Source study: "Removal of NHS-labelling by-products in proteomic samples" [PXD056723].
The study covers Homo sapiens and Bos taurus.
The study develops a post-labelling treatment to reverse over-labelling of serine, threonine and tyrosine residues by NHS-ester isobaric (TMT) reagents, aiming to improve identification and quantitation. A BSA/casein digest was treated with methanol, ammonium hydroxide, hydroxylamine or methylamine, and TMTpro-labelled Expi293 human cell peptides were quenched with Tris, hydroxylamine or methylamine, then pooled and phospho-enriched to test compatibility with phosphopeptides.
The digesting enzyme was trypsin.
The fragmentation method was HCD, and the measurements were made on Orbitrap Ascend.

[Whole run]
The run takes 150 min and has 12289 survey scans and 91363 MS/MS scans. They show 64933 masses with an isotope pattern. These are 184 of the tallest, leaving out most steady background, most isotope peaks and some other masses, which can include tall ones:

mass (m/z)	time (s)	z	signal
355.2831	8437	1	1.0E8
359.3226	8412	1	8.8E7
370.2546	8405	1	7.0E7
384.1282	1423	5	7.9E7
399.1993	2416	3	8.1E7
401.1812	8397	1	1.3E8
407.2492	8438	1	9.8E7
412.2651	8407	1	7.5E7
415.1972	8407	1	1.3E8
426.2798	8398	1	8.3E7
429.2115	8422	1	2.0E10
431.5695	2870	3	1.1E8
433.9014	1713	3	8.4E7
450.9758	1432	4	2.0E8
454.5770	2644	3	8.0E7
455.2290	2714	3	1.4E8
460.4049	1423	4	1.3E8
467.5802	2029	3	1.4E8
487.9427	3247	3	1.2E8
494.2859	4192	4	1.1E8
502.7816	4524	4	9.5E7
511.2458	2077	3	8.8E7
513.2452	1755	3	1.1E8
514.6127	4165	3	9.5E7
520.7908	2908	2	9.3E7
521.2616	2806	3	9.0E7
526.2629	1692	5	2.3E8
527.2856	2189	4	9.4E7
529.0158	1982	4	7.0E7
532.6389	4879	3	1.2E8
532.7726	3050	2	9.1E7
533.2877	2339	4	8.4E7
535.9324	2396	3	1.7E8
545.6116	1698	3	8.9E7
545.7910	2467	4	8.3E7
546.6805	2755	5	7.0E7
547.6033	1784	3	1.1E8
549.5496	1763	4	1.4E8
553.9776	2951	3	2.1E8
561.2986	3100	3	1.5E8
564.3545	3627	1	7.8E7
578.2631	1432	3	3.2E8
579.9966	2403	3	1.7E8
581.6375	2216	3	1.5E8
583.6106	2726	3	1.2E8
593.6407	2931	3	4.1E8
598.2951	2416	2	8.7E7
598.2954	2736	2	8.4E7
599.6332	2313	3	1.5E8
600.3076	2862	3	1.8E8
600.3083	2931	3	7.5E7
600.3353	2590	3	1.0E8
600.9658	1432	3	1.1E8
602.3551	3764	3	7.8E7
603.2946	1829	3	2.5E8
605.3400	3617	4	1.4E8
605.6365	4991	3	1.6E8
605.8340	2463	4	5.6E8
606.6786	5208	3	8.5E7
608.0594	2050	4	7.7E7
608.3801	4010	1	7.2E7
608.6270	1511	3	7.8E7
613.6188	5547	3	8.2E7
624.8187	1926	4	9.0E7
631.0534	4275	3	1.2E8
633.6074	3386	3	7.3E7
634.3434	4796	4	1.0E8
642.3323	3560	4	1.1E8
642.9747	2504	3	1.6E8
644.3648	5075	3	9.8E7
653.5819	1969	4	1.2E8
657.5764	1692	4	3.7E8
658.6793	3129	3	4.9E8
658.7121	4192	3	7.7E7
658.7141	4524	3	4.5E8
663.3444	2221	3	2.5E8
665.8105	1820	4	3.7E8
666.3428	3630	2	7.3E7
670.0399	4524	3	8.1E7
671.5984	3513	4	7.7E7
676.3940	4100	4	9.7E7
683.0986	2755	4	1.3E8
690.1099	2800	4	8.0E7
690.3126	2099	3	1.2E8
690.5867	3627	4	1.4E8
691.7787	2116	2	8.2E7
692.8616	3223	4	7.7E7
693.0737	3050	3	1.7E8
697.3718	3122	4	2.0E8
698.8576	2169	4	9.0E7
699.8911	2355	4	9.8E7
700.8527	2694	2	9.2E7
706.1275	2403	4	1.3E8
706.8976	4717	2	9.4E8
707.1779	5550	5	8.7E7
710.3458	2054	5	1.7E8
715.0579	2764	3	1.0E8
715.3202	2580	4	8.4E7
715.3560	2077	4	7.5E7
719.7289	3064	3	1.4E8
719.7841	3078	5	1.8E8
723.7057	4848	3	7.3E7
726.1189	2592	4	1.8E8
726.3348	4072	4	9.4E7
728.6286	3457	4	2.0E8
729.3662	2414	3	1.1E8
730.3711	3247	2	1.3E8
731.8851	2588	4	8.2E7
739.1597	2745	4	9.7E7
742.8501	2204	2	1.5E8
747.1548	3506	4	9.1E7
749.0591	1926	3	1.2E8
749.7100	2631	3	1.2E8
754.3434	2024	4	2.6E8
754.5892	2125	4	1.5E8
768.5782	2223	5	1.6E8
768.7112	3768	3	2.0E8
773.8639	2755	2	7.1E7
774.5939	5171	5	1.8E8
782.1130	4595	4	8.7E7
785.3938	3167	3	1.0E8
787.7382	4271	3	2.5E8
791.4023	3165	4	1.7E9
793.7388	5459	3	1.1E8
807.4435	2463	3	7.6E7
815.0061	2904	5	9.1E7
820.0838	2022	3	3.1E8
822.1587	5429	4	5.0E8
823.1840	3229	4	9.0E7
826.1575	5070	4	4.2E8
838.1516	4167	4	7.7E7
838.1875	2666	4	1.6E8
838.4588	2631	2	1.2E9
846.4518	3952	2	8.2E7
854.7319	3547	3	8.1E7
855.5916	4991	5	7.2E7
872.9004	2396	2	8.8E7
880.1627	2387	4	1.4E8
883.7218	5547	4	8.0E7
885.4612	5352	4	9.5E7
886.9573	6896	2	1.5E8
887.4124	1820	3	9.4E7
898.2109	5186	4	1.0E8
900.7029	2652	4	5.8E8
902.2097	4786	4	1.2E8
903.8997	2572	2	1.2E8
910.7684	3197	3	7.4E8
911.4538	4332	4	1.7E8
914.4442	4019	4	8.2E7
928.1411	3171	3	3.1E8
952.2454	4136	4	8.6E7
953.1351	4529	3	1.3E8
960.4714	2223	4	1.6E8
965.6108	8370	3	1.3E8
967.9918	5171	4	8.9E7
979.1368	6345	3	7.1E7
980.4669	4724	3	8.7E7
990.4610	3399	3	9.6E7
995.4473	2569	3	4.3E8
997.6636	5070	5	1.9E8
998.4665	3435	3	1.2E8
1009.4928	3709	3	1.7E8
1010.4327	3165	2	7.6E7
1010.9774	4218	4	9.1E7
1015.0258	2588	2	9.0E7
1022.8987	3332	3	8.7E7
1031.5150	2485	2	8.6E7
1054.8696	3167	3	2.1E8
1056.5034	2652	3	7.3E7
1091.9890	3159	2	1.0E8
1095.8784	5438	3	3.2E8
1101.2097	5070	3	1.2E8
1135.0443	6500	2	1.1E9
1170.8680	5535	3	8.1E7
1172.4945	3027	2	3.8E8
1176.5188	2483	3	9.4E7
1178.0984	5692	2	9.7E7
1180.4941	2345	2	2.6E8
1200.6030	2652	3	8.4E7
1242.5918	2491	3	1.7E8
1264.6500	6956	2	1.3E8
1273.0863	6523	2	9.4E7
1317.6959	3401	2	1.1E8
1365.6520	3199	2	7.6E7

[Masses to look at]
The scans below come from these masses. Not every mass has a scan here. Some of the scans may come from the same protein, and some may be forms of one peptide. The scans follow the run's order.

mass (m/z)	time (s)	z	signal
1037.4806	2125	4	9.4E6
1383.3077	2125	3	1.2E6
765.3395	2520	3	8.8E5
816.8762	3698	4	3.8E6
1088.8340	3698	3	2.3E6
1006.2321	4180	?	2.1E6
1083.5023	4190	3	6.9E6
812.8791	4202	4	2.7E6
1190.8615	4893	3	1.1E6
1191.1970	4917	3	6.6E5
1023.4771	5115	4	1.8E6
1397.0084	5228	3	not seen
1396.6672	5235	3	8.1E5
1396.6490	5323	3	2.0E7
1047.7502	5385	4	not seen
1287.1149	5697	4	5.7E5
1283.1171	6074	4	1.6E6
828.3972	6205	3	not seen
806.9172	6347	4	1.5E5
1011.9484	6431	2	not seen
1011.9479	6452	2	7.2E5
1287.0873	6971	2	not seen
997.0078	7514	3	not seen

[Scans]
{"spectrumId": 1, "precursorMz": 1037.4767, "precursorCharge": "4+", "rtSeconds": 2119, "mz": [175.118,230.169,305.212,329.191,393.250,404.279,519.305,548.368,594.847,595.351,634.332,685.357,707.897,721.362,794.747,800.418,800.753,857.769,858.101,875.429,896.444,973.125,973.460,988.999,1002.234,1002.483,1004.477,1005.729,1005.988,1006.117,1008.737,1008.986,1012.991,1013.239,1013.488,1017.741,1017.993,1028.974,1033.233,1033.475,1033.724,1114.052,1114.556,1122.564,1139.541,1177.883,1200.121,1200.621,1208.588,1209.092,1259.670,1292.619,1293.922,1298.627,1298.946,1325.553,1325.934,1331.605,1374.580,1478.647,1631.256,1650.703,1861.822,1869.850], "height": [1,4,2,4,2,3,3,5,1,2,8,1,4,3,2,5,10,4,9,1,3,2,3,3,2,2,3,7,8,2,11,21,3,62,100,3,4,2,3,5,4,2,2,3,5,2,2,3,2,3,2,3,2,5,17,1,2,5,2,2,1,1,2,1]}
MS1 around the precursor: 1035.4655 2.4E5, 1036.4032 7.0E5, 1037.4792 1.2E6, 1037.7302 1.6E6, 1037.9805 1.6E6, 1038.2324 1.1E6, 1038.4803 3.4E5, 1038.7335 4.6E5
Match: [TMTpro]-VDDSPS[Phospho]TSGGSSDGDQRESVQQEPEREQVQPK[TMTpro] (long shot) or [TMTpro]-VDDSPSTS[Phospho]GGSSDGDQRESVQQEPEREQVQPK[TMTpro] (long shot) or [TMTpro]-VDDSPSTSGGS[Phospho]SDGDQRESVQQEPEREQVQPK[TMTpro] (long shot) or [TMTpro]-VDDSPST[Phospho]SGGSSDGDQRESVQQEPEREQVQPK[TMTpro] (long shot)
From: Ubiquitin-conjugating enzyme E2 E2 (UBE2E2, Q96LR5), if the peptide is right
Fragment ions, taking the likeliest candidate: 305.212: whole tag, 404.279: b1, 519.305: b2, 548.368: y2, 594.847: y7++, 595.351: y7++ isotope, 634.332: b3, 707.897: y9++, 721.362: b4, 800.418: y17+++, 800.753: y17+++ isotope, 857.769: y19+++, 858.101: y19+++ isotope, 1012.991: p-H3PO4++++, 1200.121: y17++, 1200.621: y17++ isotope, 1478.647: b13-H3PO4, 1650.703: b15-H3PO4

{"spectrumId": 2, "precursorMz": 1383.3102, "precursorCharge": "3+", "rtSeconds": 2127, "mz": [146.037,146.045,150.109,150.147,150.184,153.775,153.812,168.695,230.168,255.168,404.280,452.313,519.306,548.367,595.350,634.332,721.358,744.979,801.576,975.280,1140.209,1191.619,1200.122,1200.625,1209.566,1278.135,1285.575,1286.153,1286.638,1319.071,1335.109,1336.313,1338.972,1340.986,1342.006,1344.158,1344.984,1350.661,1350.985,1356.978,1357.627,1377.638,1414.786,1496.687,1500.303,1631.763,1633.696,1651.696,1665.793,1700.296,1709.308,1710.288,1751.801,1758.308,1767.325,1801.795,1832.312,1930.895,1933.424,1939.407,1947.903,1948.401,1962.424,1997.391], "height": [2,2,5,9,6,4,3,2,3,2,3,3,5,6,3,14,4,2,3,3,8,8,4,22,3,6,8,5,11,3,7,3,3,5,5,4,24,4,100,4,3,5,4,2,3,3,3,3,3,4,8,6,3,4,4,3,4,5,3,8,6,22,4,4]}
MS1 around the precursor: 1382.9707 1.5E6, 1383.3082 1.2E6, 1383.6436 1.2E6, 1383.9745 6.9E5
Match: [TMTpro]-VDDSPS[Phospho]TSGGSSDGDQRESVQQEPEREQVQPK[TMTpro] as its M+1 isotope (long shot) or [TMTpro]-VDDSPSTS[Phospho]GGSSDGDQRESVQQEPEREQVQPK[TMTpro] as its M+1 isotope (long shot) or [TMTpro]-VDDSPS[Phospho]TSGGSSDGDQRESVQ[Deamidated]QEPEREQVQPK[TMTpro] (long shot) or [TMTpro]-VDDSPS[Phospho]TSGGSSDGDQRESVQQ[Deamidated]EPEREQVQPK[TMTpro] (long shot)
From: Ubiquitin-conjugating enzyme E2 E2 (UBE2E2, Q96LR5), if the peptide is right
Fragment ions, taking the likeliest candidate: 404.280: b1, 519.306: b2, 548.367: y2, 634.332: b3, 721.358: b4, 1191.619: y17-NH3++, 1200.122: y17++, 1200.625: y17++ isotope, 1286.153: y19++, 1414.786: y9

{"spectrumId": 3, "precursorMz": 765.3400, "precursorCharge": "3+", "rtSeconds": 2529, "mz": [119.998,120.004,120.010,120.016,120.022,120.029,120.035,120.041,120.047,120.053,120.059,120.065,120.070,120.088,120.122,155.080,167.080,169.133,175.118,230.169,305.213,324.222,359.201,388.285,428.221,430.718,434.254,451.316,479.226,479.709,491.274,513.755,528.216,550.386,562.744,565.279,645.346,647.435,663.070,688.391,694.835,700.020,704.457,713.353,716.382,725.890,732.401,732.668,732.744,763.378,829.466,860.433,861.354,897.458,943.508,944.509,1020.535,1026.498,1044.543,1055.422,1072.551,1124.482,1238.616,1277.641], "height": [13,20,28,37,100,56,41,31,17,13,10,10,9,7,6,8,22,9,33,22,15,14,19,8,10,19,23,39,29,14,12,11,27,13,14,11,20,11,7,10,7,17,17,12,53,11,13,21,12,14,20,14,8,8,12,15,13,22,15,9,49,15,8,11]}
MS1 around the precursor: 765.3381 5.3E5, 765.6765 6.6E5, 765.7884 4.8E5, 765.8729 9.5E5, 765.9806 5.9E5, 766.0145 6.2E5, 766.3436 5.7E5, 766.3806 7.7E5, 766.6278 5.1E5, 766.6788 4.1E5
Match: [TMTpro]-EGPGALGGEPS[Phospho]PPTHS[Phospho]PSR (near certain)
From: Protein KRBA1 (KRBA1, A5PL33)
Fragment ions: 175.118: y1, 305.213: whole tag, 359.201: y3, 428.221: y4-H3PO4, 430.718: y8-H3PO4++, 434.254: b1, 479.709: y8++, 491.274: b2, 562.744: y10-H3PO4++, 565.279: y5-H3PO4, 645.346: b4, 688.391: a5, 716.382: b5, 763.378: y7-H3PO4, 829.466: b6, 860.433: y8-H3PO4, 861.354: y7, 943.508: b8, 1072.551: b9, 1124.482: y10-H3PO4, 1238.616: b11-H3PO4

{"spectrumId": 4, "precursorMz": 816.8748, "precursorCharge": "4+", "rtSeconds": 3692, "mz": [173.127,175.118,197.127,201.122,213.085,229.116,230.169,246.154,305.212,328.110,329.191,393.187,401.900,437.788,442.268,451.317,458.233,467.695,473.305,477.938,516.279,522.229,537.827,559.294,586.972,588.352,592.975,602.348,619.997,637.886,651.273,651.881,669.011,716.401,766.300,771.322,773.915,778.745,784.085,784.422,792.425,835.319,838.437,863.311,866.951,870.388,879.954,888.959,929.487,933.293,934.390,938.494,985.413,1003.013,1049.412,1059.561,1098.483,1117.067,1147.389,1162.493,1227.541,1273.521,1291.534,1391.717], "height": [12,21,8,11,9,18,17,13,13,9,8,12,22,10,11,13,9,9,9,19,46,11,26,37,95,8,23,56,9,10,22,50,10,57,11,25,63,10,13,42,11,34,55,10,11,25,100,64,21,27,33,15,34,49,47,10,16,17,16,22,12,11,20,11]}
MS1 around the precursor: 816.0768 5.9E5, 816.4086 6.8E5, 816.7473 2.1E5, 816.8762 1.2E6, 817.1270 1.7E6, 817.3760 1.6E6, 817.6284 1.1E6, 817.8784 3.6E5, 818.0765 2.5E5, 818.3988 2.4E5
Match: [TMTpro]-HK[TMTpro]AEEVEDETVELDVS[Phospho]DEEM[Oxidation]AR (near certain)
From: M-phase phosphoprotein 6 (MPHOSPH6, Q99547)
Fragment ions: 173.127: internal-TV-CO, 175.118: y1, 201.122: internal-TV, 229.116: internal-EV, 246.154: y2, 305.212: whole tag, 329.191: y3-CH4SO, 393.187: y3, 401.900: b5+++, 437.788: b2++, 442.268: b1, 458.233: y4-CH4SO, 467.695: y8-H3PO4++, 473.305: b3++, 477.938: b7+++, 516.279: b8+++, 522.229: y4, 537.827: b4++, 559.294: b9+++, 592.975: b10+++, 602.348: b5++, 651.273: y5, 651.881: b6++, 669.011: b12+++, 716.401: b7++, 766.300: y6, 773.915: b8++, 835.319: y7-H3PO4, 838.437: b9++, 879.954: b10-H2O++, 888.959: b10++, 929.487: b11-H2O++, 933.293: y7, 934.390: y8-H3PO4, 938.494: b11++, 1003.013: b12++, 1049.412: y9-H3PO4, 1059.561: b13++, 1117.067: b14++, 1147.389: y9, 1162.493: y10-H3PO4, 1291.534: y11-H3PO4

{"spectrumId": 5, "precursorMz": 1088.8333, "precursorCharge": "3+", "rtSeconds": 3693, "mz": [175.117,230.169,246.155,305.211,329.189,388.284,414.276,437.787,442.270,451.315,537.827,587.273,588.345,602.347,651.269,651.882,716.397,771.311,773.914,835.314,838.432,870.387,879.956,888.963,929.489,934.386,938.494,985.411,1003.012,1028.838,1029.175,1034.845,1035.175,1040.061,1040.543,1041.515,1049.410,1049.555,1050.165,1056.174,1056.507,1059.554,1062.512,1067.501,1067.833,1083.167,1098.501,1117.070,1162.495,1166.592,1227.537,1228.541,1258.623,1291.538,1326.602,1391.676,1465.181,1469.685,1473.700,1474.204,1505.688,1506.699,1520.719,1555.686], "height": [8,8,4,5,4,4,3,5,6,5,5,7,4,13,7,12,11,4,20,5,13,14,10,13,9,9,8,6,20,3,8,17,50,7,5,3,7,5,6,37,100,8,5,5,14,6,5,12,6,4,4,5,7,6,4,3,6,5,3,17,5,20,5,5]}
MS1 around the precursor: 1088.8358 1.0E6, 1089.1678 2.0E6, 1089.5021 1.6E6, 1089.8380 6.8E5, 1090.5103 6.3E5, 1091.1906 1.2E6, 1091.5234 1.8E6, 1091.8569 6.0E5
Same neutral mass as scan 4, in a different charge state and at about the same time. Shared peaks include scan 4's b10++, b11++, b12++, b13++, b14++, y1, y2 and y5.
Match: [TMTpro]-HK[TMTpro]AEEVEDETVELDVS[Phospho]DEEM[Oxidation]AR (near certain)
From: M-phase phosphoprotein 6 (MPHOSPH6, Q99547)
Fragment ions: 175.117: y1, 246.155: y2, 305.211: whole tag, 329.189: y3-CH4SO, 414.276: a1, 437.787: b2++, 442.270: b1, 537.827: b4++, 587.273: y5-CH4SO, 602.347: b5++, 651.269: y5, 651.882: b6++, 716.397: b7++, 773.914: b8++, 835.314: y7-H3PO4, 838.432: b9++, 879.956: b10-H2O++, 888.963: b10++, 929.489: b11-H2O++, 934.386: y8-H3PO4, 938.494: b11++, 1003.012: b12++, 1049.410: y9-H3PO4, 1056.174: p-H3PO4+++, 1056.507: p-H3PO4+++ isotope, 1059.554: b13++, 1067.501: p-CH4SO+++, 1067.833: p-CH4SO+++ isotope, 1083.167: p-NH3+++, 1117.070: b14++, 1162.495: y10-H3PO4, 1166.592: b15++, 1258.623: b17-H3PO4++, 1291.538: y11-H3PO4

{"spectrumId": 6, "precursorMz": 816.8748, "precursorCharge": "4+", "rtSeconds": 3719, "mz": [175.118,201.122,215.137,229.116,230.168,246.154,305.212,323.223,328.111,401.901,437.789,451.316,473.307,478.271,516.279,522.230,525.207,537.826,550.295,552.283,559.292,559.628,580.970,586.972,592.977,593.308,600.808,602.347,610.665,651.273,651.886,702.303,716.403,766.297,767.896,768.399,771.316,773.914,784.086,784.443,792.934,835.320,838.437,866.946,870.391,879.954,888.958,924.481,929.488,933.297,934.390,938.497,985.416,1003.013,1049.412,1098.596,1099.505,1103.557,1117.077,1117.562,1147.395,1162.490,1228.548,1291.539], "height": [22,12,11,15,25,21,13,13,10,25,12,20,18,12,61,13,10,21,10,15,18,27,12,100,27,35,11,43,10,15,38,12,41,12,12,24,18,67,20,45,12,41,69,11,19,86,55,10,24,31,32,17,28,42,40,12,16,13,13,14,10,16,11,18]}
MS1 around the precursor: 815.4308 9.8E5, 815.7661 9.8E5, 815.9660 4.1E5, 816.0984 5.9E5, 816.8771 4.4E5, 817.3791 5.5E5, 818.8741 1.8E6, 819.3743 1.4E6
The same precursor as scan 4 and at about the same time. Recurring here: scan 4's b14++, y1, y2, y4, y5, y6, y7 and y9.
Match: [TMTpro]-HK[TMTpro]AEEVEDETVELDVS[Phospho]DEEM[Oxidation]AR (near certain)
From: M-phase phosphoprotein 6 (MPHOSPH6, Q99547)
Fragment ions: 175.118: y1, 201.122: internal-TV, 229.116: internal-EV, 246.154: y2, 305.212: whole tag, 401.901: b5+++, 437.789: b2++, 473.307: b3++, 516.279: b8+++, 522.230: y4, 525.207: y9-H3PO4++, 537.826: b4++, 559.292: b9+++, 559.628: b9+++ isotope, 592.977: b10+++, 593.308: b10+++ isotope, 602.347: b5++, 651.273: y5, 651.886: b6++, 702.303: y6-CH4SO, 716.403: b7++, 766.297: y6, 773.914: b8++, 835.320: y7-H3PO4, 838.437: b9++, 879.954: b10-H2O++, 888.958: b10++, 929.488: b11-H2O++, 933.297: y7, 934.390: y8-H3PO4, 938.497: b11++, 1003.013: b12++, 1049.412: y9-H3PO4, 1117.077: b14++, 1147.395: y9, 1162.490: y10-H3PO4, 1291.539: y11-H3PO4

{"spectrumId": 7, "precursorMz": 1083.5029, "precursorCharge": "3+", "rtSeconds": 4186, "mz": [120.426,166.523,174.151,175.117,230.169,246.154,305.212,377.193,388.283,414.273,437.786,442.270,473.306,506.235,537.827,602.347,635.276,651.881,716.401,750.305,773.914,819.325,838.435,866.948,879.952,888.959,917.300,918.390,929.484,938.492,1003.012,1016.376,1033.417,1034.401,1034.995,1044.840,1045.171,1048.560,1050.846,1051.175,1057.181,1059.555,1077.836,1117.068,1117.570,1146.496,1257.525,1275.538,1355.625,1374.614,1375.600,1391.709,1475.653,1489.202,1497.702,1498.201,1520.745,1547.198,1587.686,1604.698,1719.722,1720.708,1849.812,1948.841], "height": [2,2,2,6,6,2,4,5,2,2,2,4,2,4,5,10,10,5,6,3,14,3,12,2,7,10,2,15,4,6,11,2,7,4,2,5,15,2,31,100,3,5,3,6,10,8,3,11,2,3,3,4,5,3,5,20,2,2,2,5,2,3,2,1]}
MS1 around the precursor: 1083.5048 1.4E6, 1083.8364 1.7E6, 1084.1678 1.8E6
Against scan 4, the neutral mass is about 15.98 Da lighter. Recurring here: that scan's b9++, b10++, b11++, b12++, b13++, b14++, y1 and y2. Shifted by that mass: that scan's y4 to 506.235, y5 to 635.276, y6 to 750.305, y7 to 917.300.
Match: [TMTpro]-HK[TMTpro]AEEVEDETVELDVS[Phospho]DEEMAR (near certain)
From: M-phase phosphoprotein 6 (MPHOSPH6, Q99547)
Fragment ions: 175.117: y1, 246.154: y2, 305.212: whole tag, 377.193: y3, 414.273: a1, 437.786: b2++, 442.270: b1, 473.306: b3++, 506.235: y4, 537.827: b4++, 602.347: b5++, 635.276: y5, 651.881: b6++, 716.401: b7++, 750.305: y6, 773.914: b8++, 819.325: y7-H3PO4, 838.435: b9++, 879.952: b10-H2O++, 888.959: b10++, 917.300: y7, 918.390: y8-H3PO4, 929.484: b11-H2O++, 938.492: b11++, 1003.012: b12++, 1033.417: y9-H3PO4, 1050.846: p-H3PO4+++, 1051.175: p-H3PO4+++ isotope, 1059.555: b13++, 1117.068: b14++, 1117.570: b14++ isotope, 1146.496: y10-H3PO4, 1275.538: y11-H3PO4, 1374.614: y12-H3PO4, 1475.653: y13-H3PO4, 1604.698: y14-H3PO4, 1719.722: y15-H3PO4

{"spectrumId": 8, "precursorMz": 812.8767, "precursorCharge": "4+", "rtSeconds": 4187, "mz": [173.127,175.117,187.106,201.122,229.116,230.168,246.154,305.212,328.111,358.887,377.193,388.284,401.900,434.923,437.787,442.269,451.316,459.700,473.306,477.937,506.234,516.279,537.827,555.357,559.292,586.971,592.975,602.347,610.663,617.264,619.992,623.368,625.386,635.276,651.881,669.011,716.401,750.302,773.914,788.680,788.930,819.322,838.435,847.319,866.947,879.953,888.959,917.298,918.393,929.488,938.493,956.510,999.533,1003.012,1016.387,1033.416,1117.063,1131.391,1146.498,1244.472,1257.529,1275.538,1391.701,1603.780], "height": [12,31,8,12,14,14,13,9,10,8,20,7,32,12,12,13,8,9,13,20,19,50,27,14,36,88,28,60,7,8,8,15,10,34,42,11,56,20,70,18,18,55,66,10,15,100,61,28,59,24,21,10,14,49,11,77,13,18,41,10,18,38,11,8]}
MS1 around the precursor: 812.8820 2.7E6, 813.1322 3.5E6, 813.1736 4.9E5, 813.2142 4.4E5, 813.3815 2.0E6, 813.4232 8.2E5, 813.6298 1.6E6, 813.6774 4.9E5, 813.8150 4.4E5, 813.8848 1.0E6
The same neutral mass as scan 7, at another charge and at about the same time. Recurring here: that scan's b14++, y1, y2, y3, y4, y5, y6 and y7.
Match: [TMTpro]-HK[TMTpro]AEEVEDETVELDVS[Phospho]DEEMAR (near certain)
From: M-phase phosphoprotein 6 (MPHOSPH6, Q99547)
Fragment ions: 173.127: internal-TV-CO, 175.117: y1, 201.122: internal-TV, 229.116: internal-EV, 246.154: y2, 305.212: whole tag, 358.887: b4+++, 377.193: y3, 401.900: b5+++, 434.923: b6+++, 437.787: b2++, 442.269: b1, 459.700: y8-H3PO4++, 473.306: b3++, 477.937: b7+++, 506.234: y4, 516.279: b8+++, 537.827: b4++, 559.292: b9+++, 592.975: b10+++, 602.347: b5++, 617.264: y5-H2O, 635.276: y5, 651.881: b6++, 669.011: b12+++, 716.401: b7++, 750.302: y6, 773.914: b8++, 819.322: y7-H3PO4, 838.435: b9++, 879.953: b10-H2O++, 888.959: b10++, 917.298: y7, 918.393: y8-H3PO4, 929.488: b11-H2O++, 938.493: b11++, 1003.012: b12++, 1033.416: y9-H3PO4, 1117.063: b14++, 1131.391: y9, 1146.498: y10-H3PO4, 1244.472: y10, 1275.538: y11-H3PO4

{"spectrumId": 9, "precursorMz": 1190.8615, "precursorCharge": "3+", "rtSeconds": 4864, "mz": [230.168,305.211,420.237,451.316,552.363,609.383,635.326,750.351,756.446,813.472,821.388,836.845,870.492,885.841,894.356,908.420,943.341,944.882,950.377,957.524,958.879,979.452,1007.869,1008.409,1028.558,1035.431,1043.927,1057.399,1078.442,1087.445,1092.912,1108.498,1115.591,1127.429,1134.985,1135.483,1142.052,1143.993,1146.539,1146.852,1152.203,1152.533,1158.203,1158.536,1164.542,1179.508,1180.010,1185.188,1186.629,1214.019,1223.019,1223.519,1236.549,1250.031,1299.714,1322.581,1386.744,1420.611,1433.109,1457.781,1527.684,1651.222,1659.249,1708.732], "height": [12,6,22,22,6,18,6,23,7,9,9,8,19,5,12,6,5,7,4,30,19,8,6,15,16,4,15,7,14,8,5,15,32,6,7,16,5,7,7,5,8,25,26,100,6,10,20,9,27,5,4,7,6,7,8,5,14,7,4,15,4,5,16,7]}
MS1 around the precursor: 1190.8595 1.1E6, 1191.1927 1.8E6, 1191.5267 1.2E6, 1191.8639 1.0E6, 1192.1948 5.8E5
Match: [TMTpro]-DSQDASAEQS[Phospho]DHDDEVASLASASGGFGTK[TMTpro] (near certain)
From: Enhancer of mRNA-decapping protein 4 (EDC4, Q6P2E9)
Fragment ions: 305.211: whole tag, 420.237: b1, 451.316: y1, 552.363: y2, 609.383: y3, 635.326: b3, 750.351: b4, 756.446: y4, 813.472: y5, 821.388: b5, 836.845: b13-H3PO4++, 870.492: y6, 885.841: b13++, 894.356: b14-H3PO4++, 908.420: b6, 943.341: b14++, 957.524: y7, 958.879: b15-H3PO4++, 979.452: b7, 1007.869: b15++, 1008.409: b16-H3PO4++, 1028.558: y8, 1043.927: b17-H3PO4++, 1057.399: b16++, 1087.445: b18-H3PO4++, 1092.912: b17++, 1108.498: b8, 1115.591: y9, 1127.429: b18-H2O++, 1143.993: b19-H3PO4++, 1158.203: p-H3PO4+++, 1158.536: p-H3PO4+++ isotope, 1179.508: b20-H3PO4++, 1180.010: b20-H3PO4++ isotope, 1185.188: p-NH3+++, 1186.629: y10, 1223.019: b21-H3PO4++, 1223.519: y21-NH3++, 1236.549: b9, 1299.714: y11, 1386.744: y12, 1420.611: b11-H3PO4, 1457.781: y13

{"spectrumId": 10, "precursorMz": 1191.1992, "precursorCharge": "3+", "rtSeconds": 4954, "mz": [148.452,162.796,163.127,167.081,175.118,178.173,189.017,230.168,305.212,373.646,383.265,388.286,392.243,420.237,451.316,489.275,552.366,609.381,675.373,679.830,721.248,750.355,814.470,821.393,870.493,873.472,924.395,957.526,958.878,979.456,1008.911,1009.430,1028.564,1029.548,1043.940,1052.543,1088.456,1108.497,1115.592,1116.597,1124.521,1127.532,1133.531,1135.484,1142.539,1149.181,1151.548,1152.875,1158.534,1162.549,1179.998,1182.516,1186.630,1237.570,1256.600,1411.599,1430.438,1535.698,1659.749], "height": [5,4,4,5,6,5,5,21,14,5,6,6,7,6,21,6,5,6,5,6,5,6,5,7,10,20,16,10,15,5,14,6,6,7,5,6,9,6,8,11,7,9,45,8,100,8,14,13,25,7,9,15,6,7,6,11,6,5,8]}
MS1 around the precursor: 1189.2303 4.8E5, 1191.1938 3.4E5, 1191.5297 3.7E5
Match: [TMTpro]-DSQDASAEQS[Phospho]DHDDEVASLASASGGFGTK[TMTpro] as its M+1 isotope (very likely)
From: Enhancer of mRNA-decapping protein 4 (EDC4, Q6P2E9)
Fragment ions: 305.212: whole tag, 392.243: a1, 420.237: b1, 451.316: y1, 552.366: y2, 609.381: y3, 750.355: b4, 821.393: b5, 870.493: y6, 957.526: y7, 958.878: b15-H3PO4++, 979.456: b7, 1028.564: y8, 1043.940: b17-H3PO4++, 1108.497: b8, 1115.592: y9, 1116.597: y9 isotope, 1186.630: y10

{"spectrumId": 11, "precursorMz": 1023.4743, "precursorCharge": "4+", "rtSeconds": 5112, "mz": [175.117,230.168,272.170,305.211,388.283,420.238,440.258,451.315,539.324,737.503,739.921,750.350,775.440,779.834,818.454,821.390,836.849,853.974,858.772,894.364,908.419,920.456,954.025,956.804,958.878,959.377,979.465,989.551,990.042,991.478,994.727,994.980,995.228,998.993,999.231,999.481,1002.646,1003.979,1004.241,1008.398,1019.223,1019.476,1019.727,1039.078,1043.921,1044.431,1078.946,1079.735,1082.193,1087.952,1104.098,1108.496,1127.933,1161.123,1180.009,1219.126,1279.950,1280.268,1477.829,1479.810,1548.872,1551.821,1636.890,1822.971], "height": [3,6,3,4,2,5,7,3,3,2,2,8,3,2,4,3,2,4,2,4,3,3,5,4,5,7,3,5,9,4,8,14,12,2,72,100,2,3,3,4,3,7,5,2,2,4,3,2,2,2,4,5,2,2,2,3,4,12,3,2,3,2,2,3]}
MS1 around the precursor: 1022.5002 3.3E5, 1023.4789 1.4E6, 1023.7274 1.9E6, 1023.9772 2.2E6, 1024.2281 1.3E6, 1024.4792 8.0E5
Compared with scan 9, the neutral mass is about 520.31 Da heavier. Recurring here: scan 9's b1, b4, b5, b6, b7 and b8. Shifted by that mass: that scan's y7 to 1477.829 (y12 here), y8 to 1548.872 (y13 here).
Match: [TMTpro]-DSQDASAEQS[Phospho]DHDDEVASLASASGGFGTK[TMTpro]VPAPR (near certain)
From: Enhancer of mRNA-decapping protein 4 (EDC4, Q6P2E9)
Fragment ions: 175.117: y1, 272.170: y2, 305.211: whole tag, 420.238: b1, 440.258: y4, 539.324: y5, 750.350: b4, 818.454: y14++, 821.390: b5, 836.849: b13-H3PO4++, 853.974: y15++, 894.364: b14-H3PO4++, 908.419: b6, 954.025: y17++, 958.878: b15-H3PO4++, 959.377: b15-H3PO4++ isotope, 979.465: b7, 989.551: y18++, 998.993: p-H3PO4++++, 1019.223: p-NH3++++, 1019.476: p-NH3++++ isotope, 1019.727: p-NH3++++ 2nd isotope, 1039.078: y19++, 1043.921: b17-H3PO4++, 1044.431: b17-H3PO4++ isotope, 1108.496: b8, 1127.933: b18-NH3++, 1161.123: y21++, 1477.829: y12, 1548.872: y13

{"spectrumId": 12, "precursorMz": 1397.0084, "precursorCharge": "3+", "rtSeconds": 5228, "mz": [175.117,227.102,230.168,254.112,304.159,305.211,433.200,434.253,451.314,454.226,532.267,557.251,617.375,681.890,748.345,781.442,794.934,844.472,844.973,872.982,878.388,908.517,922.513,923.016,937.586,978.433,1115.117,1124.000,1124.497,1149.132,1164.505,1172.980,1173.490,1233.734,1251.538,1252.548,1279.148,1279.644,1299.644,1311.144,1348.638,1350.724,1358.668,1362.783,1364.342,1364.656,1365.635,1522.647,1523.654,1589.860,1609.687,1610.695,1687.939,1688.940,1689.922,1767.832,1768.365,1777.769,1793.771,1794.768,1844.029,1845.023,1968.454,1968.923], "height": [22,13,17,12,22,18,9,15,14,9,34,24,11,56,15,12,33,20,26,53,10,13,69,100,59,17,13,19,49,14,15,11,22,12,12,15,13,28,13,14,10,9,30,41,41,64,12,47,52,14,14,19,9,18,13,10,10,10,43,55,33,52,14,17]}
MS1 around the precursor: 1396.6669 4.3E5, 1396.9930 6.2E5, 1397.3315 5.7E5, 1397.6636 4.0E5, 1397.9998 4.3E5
Match: [TMTpro]-EAK[TMTpro]PGAAEPEVGVPSSLS[Phospho]PSSPSSSWTETDVEER as its M+1 isotope (likely) or [TMTpro]-EAK[TMTpro]PGAAEPEVGVPSS[Phospho]LSPSSPSSSWTETDVEER as its M+1 isotope (long shot) or [TMTpro]-EAK[TMTpro]PGAAEPEVGVPS[Phospho]SLSPSSPSSSWTETDVEER as its M+1 isotope (long shot)
From: 2',5'-phosphodiesterase 12 (PDE12, Q6L8Q7)
Fragment ions, taking the likeliest candidate: 175.117: y1, 227.102: internal-EP, 304.159: y2, 305.211: whole tag, 433.200: y3, 434.253: b1, 532.267: y4, 617.375: b7++, 681.890: b8++, 748.345: y6, 794.934: b10++, 844.472: b11++, 844.973: b11++ isotope, 872.982: b12++, 922.513: b13++, 923.016: b13++ isotope, 937.586: b3, 978.433: y8, 1124.000: y21-H3PO4++, 1124.497: y21-H3PO4++ isotope, 1149.132: b18-H3PO4++, 1164.505: y9, 1172.980: y21++, 1173.490: y21++ isotope, 1233.734: b7, 1251.538: y10, 1252.548: y10 isotope, 1362.783: b8, 1522.647: y13, 1523.654: y13 isotope, 1609.687: y14, 1610.695: y14 isotope, 1687.939: b11, 1688.940: b11 isotope, 1793.771: y16, 1794.768: y16 isotope, 1844.029: b13, 1845.023: b13 isotope

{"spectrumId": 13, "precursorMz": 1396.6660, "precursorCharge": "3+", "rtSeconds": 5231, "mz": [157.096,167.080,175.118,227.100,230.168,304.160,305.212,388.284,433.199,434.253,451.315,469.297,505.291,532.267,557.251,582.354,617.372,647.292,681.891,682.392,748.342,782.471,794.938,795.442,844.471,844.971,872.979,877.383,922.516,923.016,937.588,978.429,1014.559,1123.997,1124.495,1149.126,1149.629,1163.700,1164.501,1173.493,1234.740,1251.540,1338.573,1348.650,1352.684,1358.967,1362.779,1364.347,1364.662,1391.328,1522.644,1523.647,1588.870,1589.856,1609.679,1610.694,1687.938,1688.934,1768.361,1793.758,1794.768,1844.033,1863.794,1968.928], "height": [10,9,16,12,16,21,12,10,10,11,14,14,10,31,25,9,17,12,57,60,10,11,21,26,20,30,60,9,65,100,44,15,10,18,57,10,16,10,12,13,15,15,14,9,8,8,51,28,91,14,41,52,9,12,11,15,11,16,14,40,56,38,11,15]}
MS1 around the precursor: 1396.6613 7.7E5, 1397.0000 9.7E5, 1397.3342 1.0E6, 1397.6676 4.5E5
Match: [TMTpro]-EAK[TMTpro]PGAAEPEVGVPSSLS[Phospho]PSSPSSSWTETDVEER (likely) or [TMTpro]-EAK[TMTpro]PGAAEPEVGVPSS[Phospho]LSPSSPSSSWTETDVEER (long shot)
From: 2',5'-phosphodiesterase 12 (PDE12, Q6L8Q7)
Fragment ions, taking the likeliest candidate: 157.096: internal-VG, 175.118: y1, 227.100: internal-EP, 304.160: y2, 305.212: whole tag, 433.199: y3, 434.253: b1, 469.297: b3++, 505.291: b2, 532.267: y4, 617.372: b7++, 647.292: y5, 681.891: b8++, 682.392: b8++ isotope, 748.342: y6, 794.938: b10++, 795.442: b10++ isotope, 844.471: b11++, 844.971: b11++ isotope, 872.979: b12++, 877.383: y7, 922.516: b13++, 923.016: b13++ isotope, 937.588: b3, 978.429: y8, 1014.559: b15++, 1123.997: y21-H3PO4++, 1149.126: b18-H3PO4++, 1149.629: b18-H3PO4++ isotope, 1164.501: y9, 1251.540: y10, 1338.573: y11, 1362.779: b8, 1522.644: y13, 1523.647: y13 isotope, 1588.870: b10, 1609.679: y14, 1610.694: y14 isotope, 1687.938: b11, 1688.934: b11 isotope, 1793.758: y16, 1794.768: y16 isotope, 1844.033: b13

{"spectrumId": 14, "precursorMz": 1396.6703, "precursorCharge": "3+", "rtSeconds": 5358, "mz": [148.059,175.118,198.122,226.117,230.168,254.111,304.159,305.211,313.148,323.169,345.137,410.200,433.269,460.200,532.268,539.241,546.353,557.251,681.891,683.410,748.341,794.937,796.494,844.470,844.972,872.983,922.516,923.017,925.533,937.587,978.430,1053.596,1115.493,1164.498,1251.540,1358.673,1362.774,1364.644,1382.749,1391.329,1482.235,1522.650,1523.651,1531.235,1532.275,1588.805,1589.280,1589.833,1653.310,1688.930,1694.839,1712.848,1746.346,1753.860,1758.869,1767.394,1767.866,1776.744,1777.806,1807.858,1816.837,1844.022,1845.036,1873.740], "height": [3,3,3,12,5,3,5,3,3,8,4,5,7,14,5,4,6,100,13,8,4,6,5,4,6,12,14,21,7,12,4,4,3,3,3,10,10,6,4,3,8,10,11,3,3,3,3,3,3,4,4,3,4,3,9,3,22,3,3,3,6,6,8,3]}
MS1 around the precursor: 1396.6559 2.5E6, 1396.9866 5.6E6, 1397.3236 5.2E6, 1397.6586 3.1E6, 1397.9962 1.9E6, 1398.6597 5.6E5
Match: [TMTpro]-EAK[TMTpro]PGAAEPEVGVPSSLSPSS[Phospho]PSSSWTETDVEER (toss-up) or [TMTpro]-EAK[TMTpro]PGAAEPEVGVPSSLS[Phospho]PSSPSSSWTETDVEER (long shot) or [TMTpro]-EAK[TMTpro]PGAAEPEVGVPS[Phospho]SLSPSSPSSSWTETDVEER (long shot) or [TMTpro]-EAK[TMTpro]PGAAEPEVGVPSS[Phospho]LSPSSPSSSWTETDVEER (long shot)
From: 2',5'-phosphodiesterase 12 (PDE12, Q6L8Q7), if the peptide is right
Fragment ions, taking the likeliest candidate: 175.118: y1, 226.117: internal-PGA, 304.159: y2, 305.211: whole tag, 532.268: y4, 681.891: b8++, 748.341: y6, 794.937: b10++, 844.470: b11++, 844.972: b11++ isotope, 872.983: b12++, 922.516: b13++, 923.017: b13++ isotope, 937.587: b3, 978.430: y8, 1164.498: y9, 1251.540: y10, 1362.774: b8, 1522.650: y13, 1523.651: y13 isotope, 1844.022: b13, 1845.036: b13 isotope, 1873.740: y16

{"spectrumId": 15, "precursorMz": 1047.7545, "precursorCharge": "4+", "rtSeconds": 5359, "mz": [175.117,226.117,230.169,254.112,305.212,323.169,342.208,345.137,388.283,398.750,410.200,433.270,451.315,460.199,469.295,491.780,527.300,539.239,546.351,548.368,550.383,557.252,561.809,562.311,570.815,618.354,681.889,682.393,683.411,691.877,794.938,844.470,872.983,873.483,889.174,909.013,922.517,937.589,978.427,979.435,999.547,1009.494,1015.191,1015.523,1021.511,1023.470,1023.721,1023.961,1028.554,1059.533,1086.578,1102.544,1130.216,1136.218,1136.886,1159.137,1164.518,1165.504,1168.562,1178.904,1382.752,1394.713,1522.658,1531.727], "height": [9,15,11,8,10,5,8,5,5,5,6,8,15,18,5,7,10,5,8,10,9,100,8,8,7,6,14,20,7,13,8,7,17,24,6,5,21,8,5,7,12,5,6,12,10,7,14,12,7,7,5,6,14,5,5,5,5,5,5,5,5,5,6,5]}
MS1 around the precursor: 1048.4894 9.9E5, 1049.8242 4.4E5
Match: [TMTpro]-EAK[TMTpro]PGAAEPEVGVPSSLS[Phospho]PSSPSSSWTETDVEER (long shot) or [TMTpro]-EAK[TMTpro]PGAAEPEVGVPSSLSPSS[Phospho]PSSSWTETDVEER (long shot) or [TMTpro]-EAK[TMTpro]PGAAEPEVGVPS[Phospho]SLSPSSPSSSWTETDVEER (long shot) or [TMTpro]-EAK[TMTpro]PGAAEPEVGVPSS[Phospho]LSPSSPSSSWTETDVEER (long shot)
From: 2',5'-phosphodiesterase 12 (PDE12, Q6L8Q7), if the peptide is right
Fragment ions, taking the likeliest candidate: 175.117: y1, 305.212: whole tag, 469.295: b3++, 681.889: b8++, 682.393: b8++ isotope, 794.938: b10++, 844.470: b11++, 872.983: b12++, 873.483: b12++ isotope, 922.517: b13++, 937.589: b3, 978.427: y8, 1164.518: y9, 1522.658: y13

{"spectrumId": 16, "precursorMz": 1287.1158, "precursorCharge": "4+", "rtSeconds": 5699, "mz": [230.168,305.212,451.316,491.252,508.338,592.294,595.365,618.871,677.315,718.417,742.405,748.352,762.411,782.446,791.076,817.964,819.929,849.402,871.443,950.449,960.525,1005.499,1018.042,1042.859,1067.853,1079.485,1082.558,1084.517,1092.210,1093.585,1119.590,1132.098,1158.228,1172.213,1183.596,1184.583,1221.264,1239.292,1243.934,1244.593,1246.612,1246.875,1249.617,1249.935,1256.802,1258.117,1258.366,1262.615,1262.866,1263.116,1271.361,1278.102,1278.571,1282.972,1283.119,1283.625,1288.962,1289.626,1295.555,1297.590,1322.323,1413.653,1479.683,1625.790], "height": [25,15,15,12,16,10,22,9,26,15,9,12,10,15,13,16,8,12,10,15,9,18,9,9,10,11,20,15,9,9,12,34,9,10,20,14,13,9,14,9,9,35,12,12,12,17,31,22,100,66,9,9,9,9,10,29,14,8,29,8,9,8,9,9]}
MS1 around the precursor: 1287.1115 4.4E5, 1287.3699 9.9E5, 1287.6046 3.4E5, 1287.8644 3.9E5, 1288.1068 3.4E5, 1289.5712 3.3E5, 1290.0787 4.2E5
Match: [TMTpro]-ELK[TMTpro]EQAQQAGLDDEVPHGQESDLFSETSSVVS[Phospho]GSEM[Oxidation]SGK[TMTpro] as its M+1 isotope (toss-up) or [TMTpro]-ELK[TMTpro]EQAQQAGLDDEVPHGQESDLFSETSSVVSGS[Phospho]EM[Oxidation]SGK[TMTpro] as its M+1 isotope (long shot)
From: Elongator complex protein 1 (ELP1, O95163)
Fragment ions, taking the likeliest candidate: 305.212: whole tag, 451.316: y1, 508.338: y2, 592.294: y9-H3PO4++, 595.365: y3, 618.871: b5++, 718.417: b7++, 742.405: y4, 782.446: b8++, 817.964: b9++, 871.443: y5, 960.525: b12++, 1018.042: b13++, 1042.859: b23+++, 1082.558: b14++, 1084.517: y8-H3PO4, 1132.098: b15++, 1183.596: y9-H3PO4

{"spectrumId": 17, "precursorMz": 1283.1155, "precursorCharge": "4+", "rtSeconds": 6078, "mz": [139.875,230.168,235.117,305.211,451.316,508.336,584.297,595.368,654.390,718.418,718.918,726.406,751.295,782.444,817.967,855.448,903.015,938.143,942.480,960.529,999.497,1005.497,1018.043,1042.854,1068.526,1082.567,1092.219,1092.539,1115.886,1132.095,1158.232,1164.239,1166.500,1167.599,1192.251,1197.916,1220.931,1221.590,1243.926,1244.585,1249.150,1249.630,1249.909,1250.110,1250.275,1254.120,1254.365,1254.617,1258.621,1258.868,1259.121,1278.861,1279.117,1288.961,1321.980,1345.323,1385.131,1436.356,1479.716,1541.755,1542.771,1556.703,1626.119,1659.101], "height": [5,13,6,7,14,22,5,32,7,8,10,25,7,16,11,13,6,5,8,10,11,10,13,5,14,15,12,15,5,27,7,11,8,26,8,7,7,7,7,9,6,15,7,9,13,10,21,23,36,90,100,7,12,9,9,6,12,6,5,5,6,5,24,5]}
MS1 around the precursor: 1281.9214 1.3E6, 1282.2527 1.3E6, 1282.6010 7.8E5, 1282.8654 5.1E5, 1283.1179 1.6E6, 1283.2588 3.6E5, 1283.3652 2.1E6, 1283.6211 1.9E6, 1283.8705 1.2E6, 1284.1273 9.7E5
Match: [TMTpro]-ELK[TMTpro]EQAQQAGLDDEVPHGQESDLFSETSSVVS[Phospho]GSEMSGK[TMTpro] as its M+1 isotope (very likely) or [TMTpro]-ELK[TMTpro]EQAQQAGLDDEVPHGQ[Deamidated]ESDLFSETSSVVS[Phospho]GSEMSGK[TMTpro] (long shot)
From: Elongator complex protein 1 (ELP1, O95163)
Fragment ions, taking the likeliest candidate: 305.211: whole tag, 451.316: y1, 508.336: y2, 584.297: y9-H3PO4++, 595.368: y3, 654.390: b6++, 718.418: b7++, 718.918: b7++ isotope, 726.406: y4, 782.444: b8++, 817.967: b9++, 855.448: y5, 903.015: b11++, 942.480: y6, 960.529: b12++, 999.497: y7, 1018.043: b13++, 1042.854: b23+++, 1068.526: y8-H3PO4, 1082.567: b14++, 1132.095: b15++, 1166.500: y8, 1167.599: y9-H3PO4, 1249.150: b17++, 1541.755: y13-H3PO4

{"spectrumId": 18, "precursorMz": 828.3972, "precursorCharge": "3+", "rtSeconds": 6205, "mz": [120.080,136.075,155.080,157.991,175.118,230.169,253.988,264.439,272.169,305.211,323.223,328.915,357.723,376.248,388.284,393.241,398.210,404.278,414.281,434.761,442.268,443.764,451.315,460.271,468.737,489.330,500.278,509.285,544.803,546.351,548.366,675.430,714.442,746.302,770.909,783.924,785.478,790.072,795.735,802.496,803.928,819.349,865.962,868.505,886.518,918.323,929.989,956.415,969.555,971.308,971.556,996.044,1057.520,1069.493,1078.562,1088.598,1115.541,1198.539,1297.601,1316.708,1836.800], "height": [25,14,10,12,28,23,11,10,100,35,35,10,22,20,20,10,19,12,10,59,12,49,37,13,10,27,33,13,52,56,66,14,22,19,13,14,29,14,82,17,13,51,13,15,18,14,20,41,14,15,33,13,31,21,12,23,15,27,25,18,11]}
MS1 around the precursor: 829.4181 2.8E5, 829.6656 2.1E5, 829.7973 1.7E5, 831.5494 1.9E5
Match: [TMTpro]-ALGPAATMAVELHYEEGS[Phospho]PR (near certain)
From: Phospholipid transfer protein C2CD2L (C2CD2L, O14523)
Fragment ions: 136.075: Imm-Y, 155.080: internal-GP, 175.118: y1, 272.169: y2, 305.211: whole tag, 376.248: b1, 398.210: y4-H3PO4, 489.330: b2, 546.351: b3, 714.442: b5, 783.924: b13++, 785.478: b6, 795.735: p-H3PO4+++, 819.349: y7-H3PO4, 868.505: b7-H2O, 886.518: b7, 929.989: b15++, 956.415: y8-H3PO4, 1057.520: b18-H3PO4++, 1069.493: y9-H3PO4, 1088.598: b9, 1198.539: y10-H3PO4, 1297.601: y11-H3PO4, 1316.708: b11

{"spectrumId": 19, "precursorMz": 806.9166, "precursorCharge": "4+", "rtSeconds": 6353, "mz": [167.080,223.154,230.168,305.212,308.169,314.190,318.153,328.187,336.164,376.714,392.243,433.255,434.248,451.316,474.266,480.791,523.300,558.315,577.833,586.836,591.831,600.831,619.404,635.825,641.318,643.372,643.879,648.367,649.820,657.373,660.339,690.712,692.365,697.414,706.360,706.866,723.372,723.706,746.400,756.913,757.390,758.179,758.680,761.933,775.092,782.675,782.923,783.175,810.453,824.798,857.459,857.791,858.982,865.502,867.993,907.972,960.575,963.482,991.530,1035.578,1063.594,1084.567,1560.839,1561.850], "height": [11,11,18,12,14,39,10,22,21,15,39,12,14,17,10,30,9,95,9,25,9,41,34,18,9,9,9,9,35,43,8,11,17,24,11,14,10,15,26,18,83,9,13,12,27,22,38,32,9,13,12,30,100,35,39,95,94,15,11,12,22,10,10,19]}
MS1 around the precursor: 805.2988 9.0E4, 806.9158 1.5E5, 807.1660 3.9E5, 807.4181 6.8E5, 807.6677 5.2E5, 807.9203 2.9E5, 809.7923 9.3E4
Match: unassigned

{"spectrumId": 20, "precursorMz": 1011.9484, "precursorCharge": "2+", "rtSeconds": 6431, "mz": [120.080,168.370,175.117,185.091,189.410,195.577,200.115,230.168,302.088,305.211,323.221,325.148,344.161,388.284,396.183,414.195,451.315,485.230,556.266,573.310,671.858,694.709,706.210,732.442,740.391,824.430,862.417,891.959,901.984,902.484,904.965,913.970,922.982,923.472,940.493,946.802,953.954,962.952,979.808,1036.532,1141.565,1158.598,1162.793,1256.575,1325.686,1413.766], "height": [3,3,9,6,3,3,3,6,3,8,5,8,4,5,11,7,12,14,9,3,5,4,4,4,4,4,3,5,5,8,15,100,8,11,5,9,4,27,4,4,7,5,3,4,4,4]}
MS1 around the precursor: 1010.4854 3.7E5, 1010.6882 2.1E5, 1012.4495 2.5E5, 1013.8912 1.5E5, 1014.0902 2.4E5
Match: [Acetyl]-AAGTAAALAFLS[Phospho]QES[Phospho]RTR (toss-up) or [Acetyl]-AAGTAAALAFLSQES[Phospho]RT[Phospho]R (long shot) or [Acetyl]-AAGTAAALAFLS[Phospho]QESRT[Phospho]R (long shot)
From: Nucleoplasmin-3 (NPM3, O75607)
Fragment ions, taking the likeliest candidate: 120.080: Imm-F, 175.117: y1, 185.091: b2, 325.148: b4-H2O, 396.183: b5-H2O, 414.195: b5, 485.230: b6, 556.266: b7, 740.391: b9, 962.952: p-H3PO4++, 1256.575: y10-H3PO4

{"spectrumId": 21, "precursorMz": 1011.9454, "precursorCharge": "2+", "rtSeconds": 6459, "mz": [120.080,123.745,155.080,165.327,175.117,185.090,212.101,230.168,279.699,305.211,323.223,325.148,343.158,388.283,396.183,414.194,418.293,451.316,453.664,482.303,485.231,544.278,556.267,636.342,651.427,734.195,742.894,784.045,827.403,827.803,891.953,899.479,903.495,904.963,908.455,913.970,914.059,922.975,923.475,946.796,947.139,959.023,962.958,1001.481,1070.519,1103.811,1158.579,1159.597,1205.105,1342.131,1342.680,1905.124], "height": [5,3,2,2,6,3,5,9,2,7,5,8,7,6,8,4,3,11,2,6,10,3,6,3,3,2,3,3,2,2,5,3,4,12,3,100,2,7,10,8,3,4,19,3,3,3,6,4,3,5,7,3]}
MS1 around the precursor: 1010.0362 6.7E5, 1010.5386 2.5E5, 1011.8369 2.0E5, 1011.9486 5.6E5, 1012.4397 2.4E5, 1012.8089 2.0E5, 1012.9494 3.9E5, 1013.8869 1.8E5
Match: [Acetyl]-AAGTAAALAFLS[Phospho]QES[Phospho]RTR (toss-up) or [Acetyl]-AAGTAAALAFLSQES[Phospho]RT[Phospho]R (long shot) or [Acetyl]-AAGTAAALAFLS[Phospho]QESRT[Phospho]R (long shot)
From: Nucleoplasmin-3 (NPM3, O75607)
Fragment ions, taking the likeliest candidate: 120.080: Imm-F, 175.117: y1, 185.090: b2, 325.148: b4-H2O, 343.158: b4, 396.183: b5-H2O, 414.194: b5, 485.231: b6, 556.267: b7, 962.958: p-H3PO4++

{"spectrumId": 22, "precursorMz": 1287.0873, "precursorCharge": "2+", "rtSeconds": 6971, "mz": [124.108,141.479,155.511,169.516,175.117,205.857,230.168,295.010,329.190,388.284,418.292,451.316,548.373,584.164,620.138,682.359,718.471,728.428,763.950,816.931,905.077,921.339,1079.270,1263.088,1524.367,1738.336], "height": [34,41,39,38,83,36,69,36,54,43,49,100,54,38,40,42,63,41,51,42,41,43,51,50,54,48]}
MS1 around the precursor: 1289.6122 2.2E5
Match: unknown

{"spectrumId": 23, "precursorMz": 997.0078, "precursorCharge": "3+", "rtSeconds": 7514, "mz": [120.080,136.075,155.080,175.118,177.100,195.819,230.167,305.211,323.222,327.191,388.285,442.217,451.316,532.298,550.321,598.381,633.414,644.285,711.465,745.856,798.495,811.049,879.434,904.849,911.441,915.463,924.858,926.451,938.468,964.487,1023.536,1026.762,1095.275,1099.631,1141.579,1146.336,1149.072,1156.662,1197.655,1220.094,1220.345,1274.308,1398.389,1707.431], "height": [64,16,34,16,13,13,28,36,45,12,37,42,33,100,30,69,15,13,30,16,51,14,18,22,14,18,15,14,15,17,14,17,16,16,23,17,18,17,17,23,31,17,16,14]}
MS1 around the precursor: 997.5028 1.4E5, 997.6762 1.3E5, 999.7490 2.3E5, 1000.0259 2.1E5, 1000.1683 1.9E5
Match: none found

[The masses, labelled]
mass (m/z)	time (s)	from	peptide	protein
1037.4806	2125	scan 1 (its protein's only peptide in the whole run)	[TMTpro]-VDDSPS[Phospho]TSGGSSDGDQRESVQQEPEREQVQPK[TMTpro] (only a guess)	UBE2E2, if the peptide is right (rests on one peptide)
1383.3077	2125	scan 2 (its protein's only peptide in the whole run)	[TMTpro]-VDDSPS[Phospho]TSGGSSDGDQRESVQQEPEREQVQPK[TMTpro] as its M+1 isotope (only a guess)	UBE2E2, if the peptide is right (rests on one peptide)
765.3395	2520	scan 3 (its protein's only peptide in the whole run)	[TMTpro]-EGPGALGGEPS[Phospho]PPTHS[Phospho]PSR	KRBA1 (rests on one peptide)
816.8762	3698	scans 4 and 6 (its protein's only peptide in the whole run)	[TMTpro]-HK[TMTpro]AEEVEDETVELDVS[Phospho]DEEM[Oxidation]AR	MPHOSPH6 (rests on one peptide)
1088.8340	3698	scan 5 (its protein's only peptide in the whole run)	[TMTpro]-HK[TMTpro]AEEVEDETVELDVS[Phospho]DEEM[Oxidation]AR	MPHOSPH6 (rests on one peptide)
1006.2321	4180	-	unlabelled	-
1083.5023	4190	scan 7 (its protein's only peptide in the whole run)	[TMTpro]-HK[TMTpro]AEEVEDETVELDVS[Phospho]DEEMAR	MPHOSPH6 (rests on one peptide)
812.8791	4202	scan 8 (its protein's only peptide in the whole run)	[TMTpro]-HK[TMTpro]AEEVEDETVELDVS[Phospho]DEEMAR	MPHOSPH6 (rests on one peptide)
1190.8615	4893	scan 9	[TMTpro]-DSQDASAEQS[Phospho]DHDDEVASLASASGGFGTK[TMTpro]	EDC4
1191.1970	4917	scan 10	[TMTpro]-DSQDASAEQS[Phospho]DHDDEVASLASASGGFGTK[TMTpro] as its M+1 isotope	EDC4
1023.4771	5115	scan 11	[TMTpro]-DSQDASAEQS[Phospho]DHDDEVASLASASGGFGTK[TMTpro]VPAPR	EDC4
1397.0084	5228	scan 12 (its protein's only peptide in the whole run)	[TMTpro]-EAK[TMTpro]PGAAEPEVGVPSSLS[Phospho]PSSPSSSWTETDVEER as its M+1 isotope (site uncertain)	PDE12 (rests on one peptide)
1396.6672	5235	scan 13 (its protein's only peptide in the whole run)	[TMTpro]-EAK[TMTpro]PGAAEPEVGVPSSLS[Phospho]PSSPSSSWTETDVEER (site uncertain)	PDE12 (rests on one peptide)
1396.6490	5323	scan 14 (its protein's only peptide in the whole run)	[TMTpro]-EAK[TMTpro]PGAAEPEVGVPSSLSPSS[Phospho]PSSSWTETDVEER (only a guess)	PDE12, if the peptide is right (rests on one peptide)
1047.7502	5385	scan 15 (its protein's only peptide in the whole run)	[TMTpro]-EAK[TMTpro]PGAAEPEVGVPSSLS[Phospho]PSSPSSSWTETDVEER (only a guess)	PDE12, if the peptide is right (rests on one peptide)
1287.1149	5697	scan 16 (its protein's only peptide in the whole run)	[TMTpro]-ELK[TMTpro]EQAQQAGLDDEVPHGQESDLFSETSSVVS[Phospho]GSEM[Oxidation]SGK[TMTpro] as its M+1 isotope (site uncertain)	ELP1 (rests on one peptide)
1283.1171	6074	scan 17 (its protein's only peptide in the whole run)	[TMTpro]-ELK[TMTpro]EQAQQAGLDDEVPHGQESDLFSETSSVVS[Phospho]GSEMSGK[TMTpro] as its M+1 isotope	ELP1 (rests on one peptide)
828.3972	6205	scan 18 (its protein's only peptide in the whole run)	[TMTpro]-ALGPAATMAVELHYEEGS[Phospho]PR	C2CD2L (rests on one peptide)
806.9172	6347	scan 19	unlabelled	-
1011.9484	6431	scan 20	[Acetyl]-AAGTAAALAFLS[Phospho]QES[Phospho]RTR (site uncertain)	NPM3
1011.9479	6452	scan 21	[Acetyl]-AAGTAAALAFLS[Phospho]QES[Phospho]RTR (site uncertain)	NPM3
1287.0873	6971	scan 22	unlabelled	-
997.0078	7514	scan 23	unlabelled	-

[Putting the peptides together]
- Scans 9, 10 and 11: 2 peptides of Enhancer of mRNA-decapping protein 4 (EDC4, Q6P2E9). These scans cover residues 870-903 of its 1401 residues.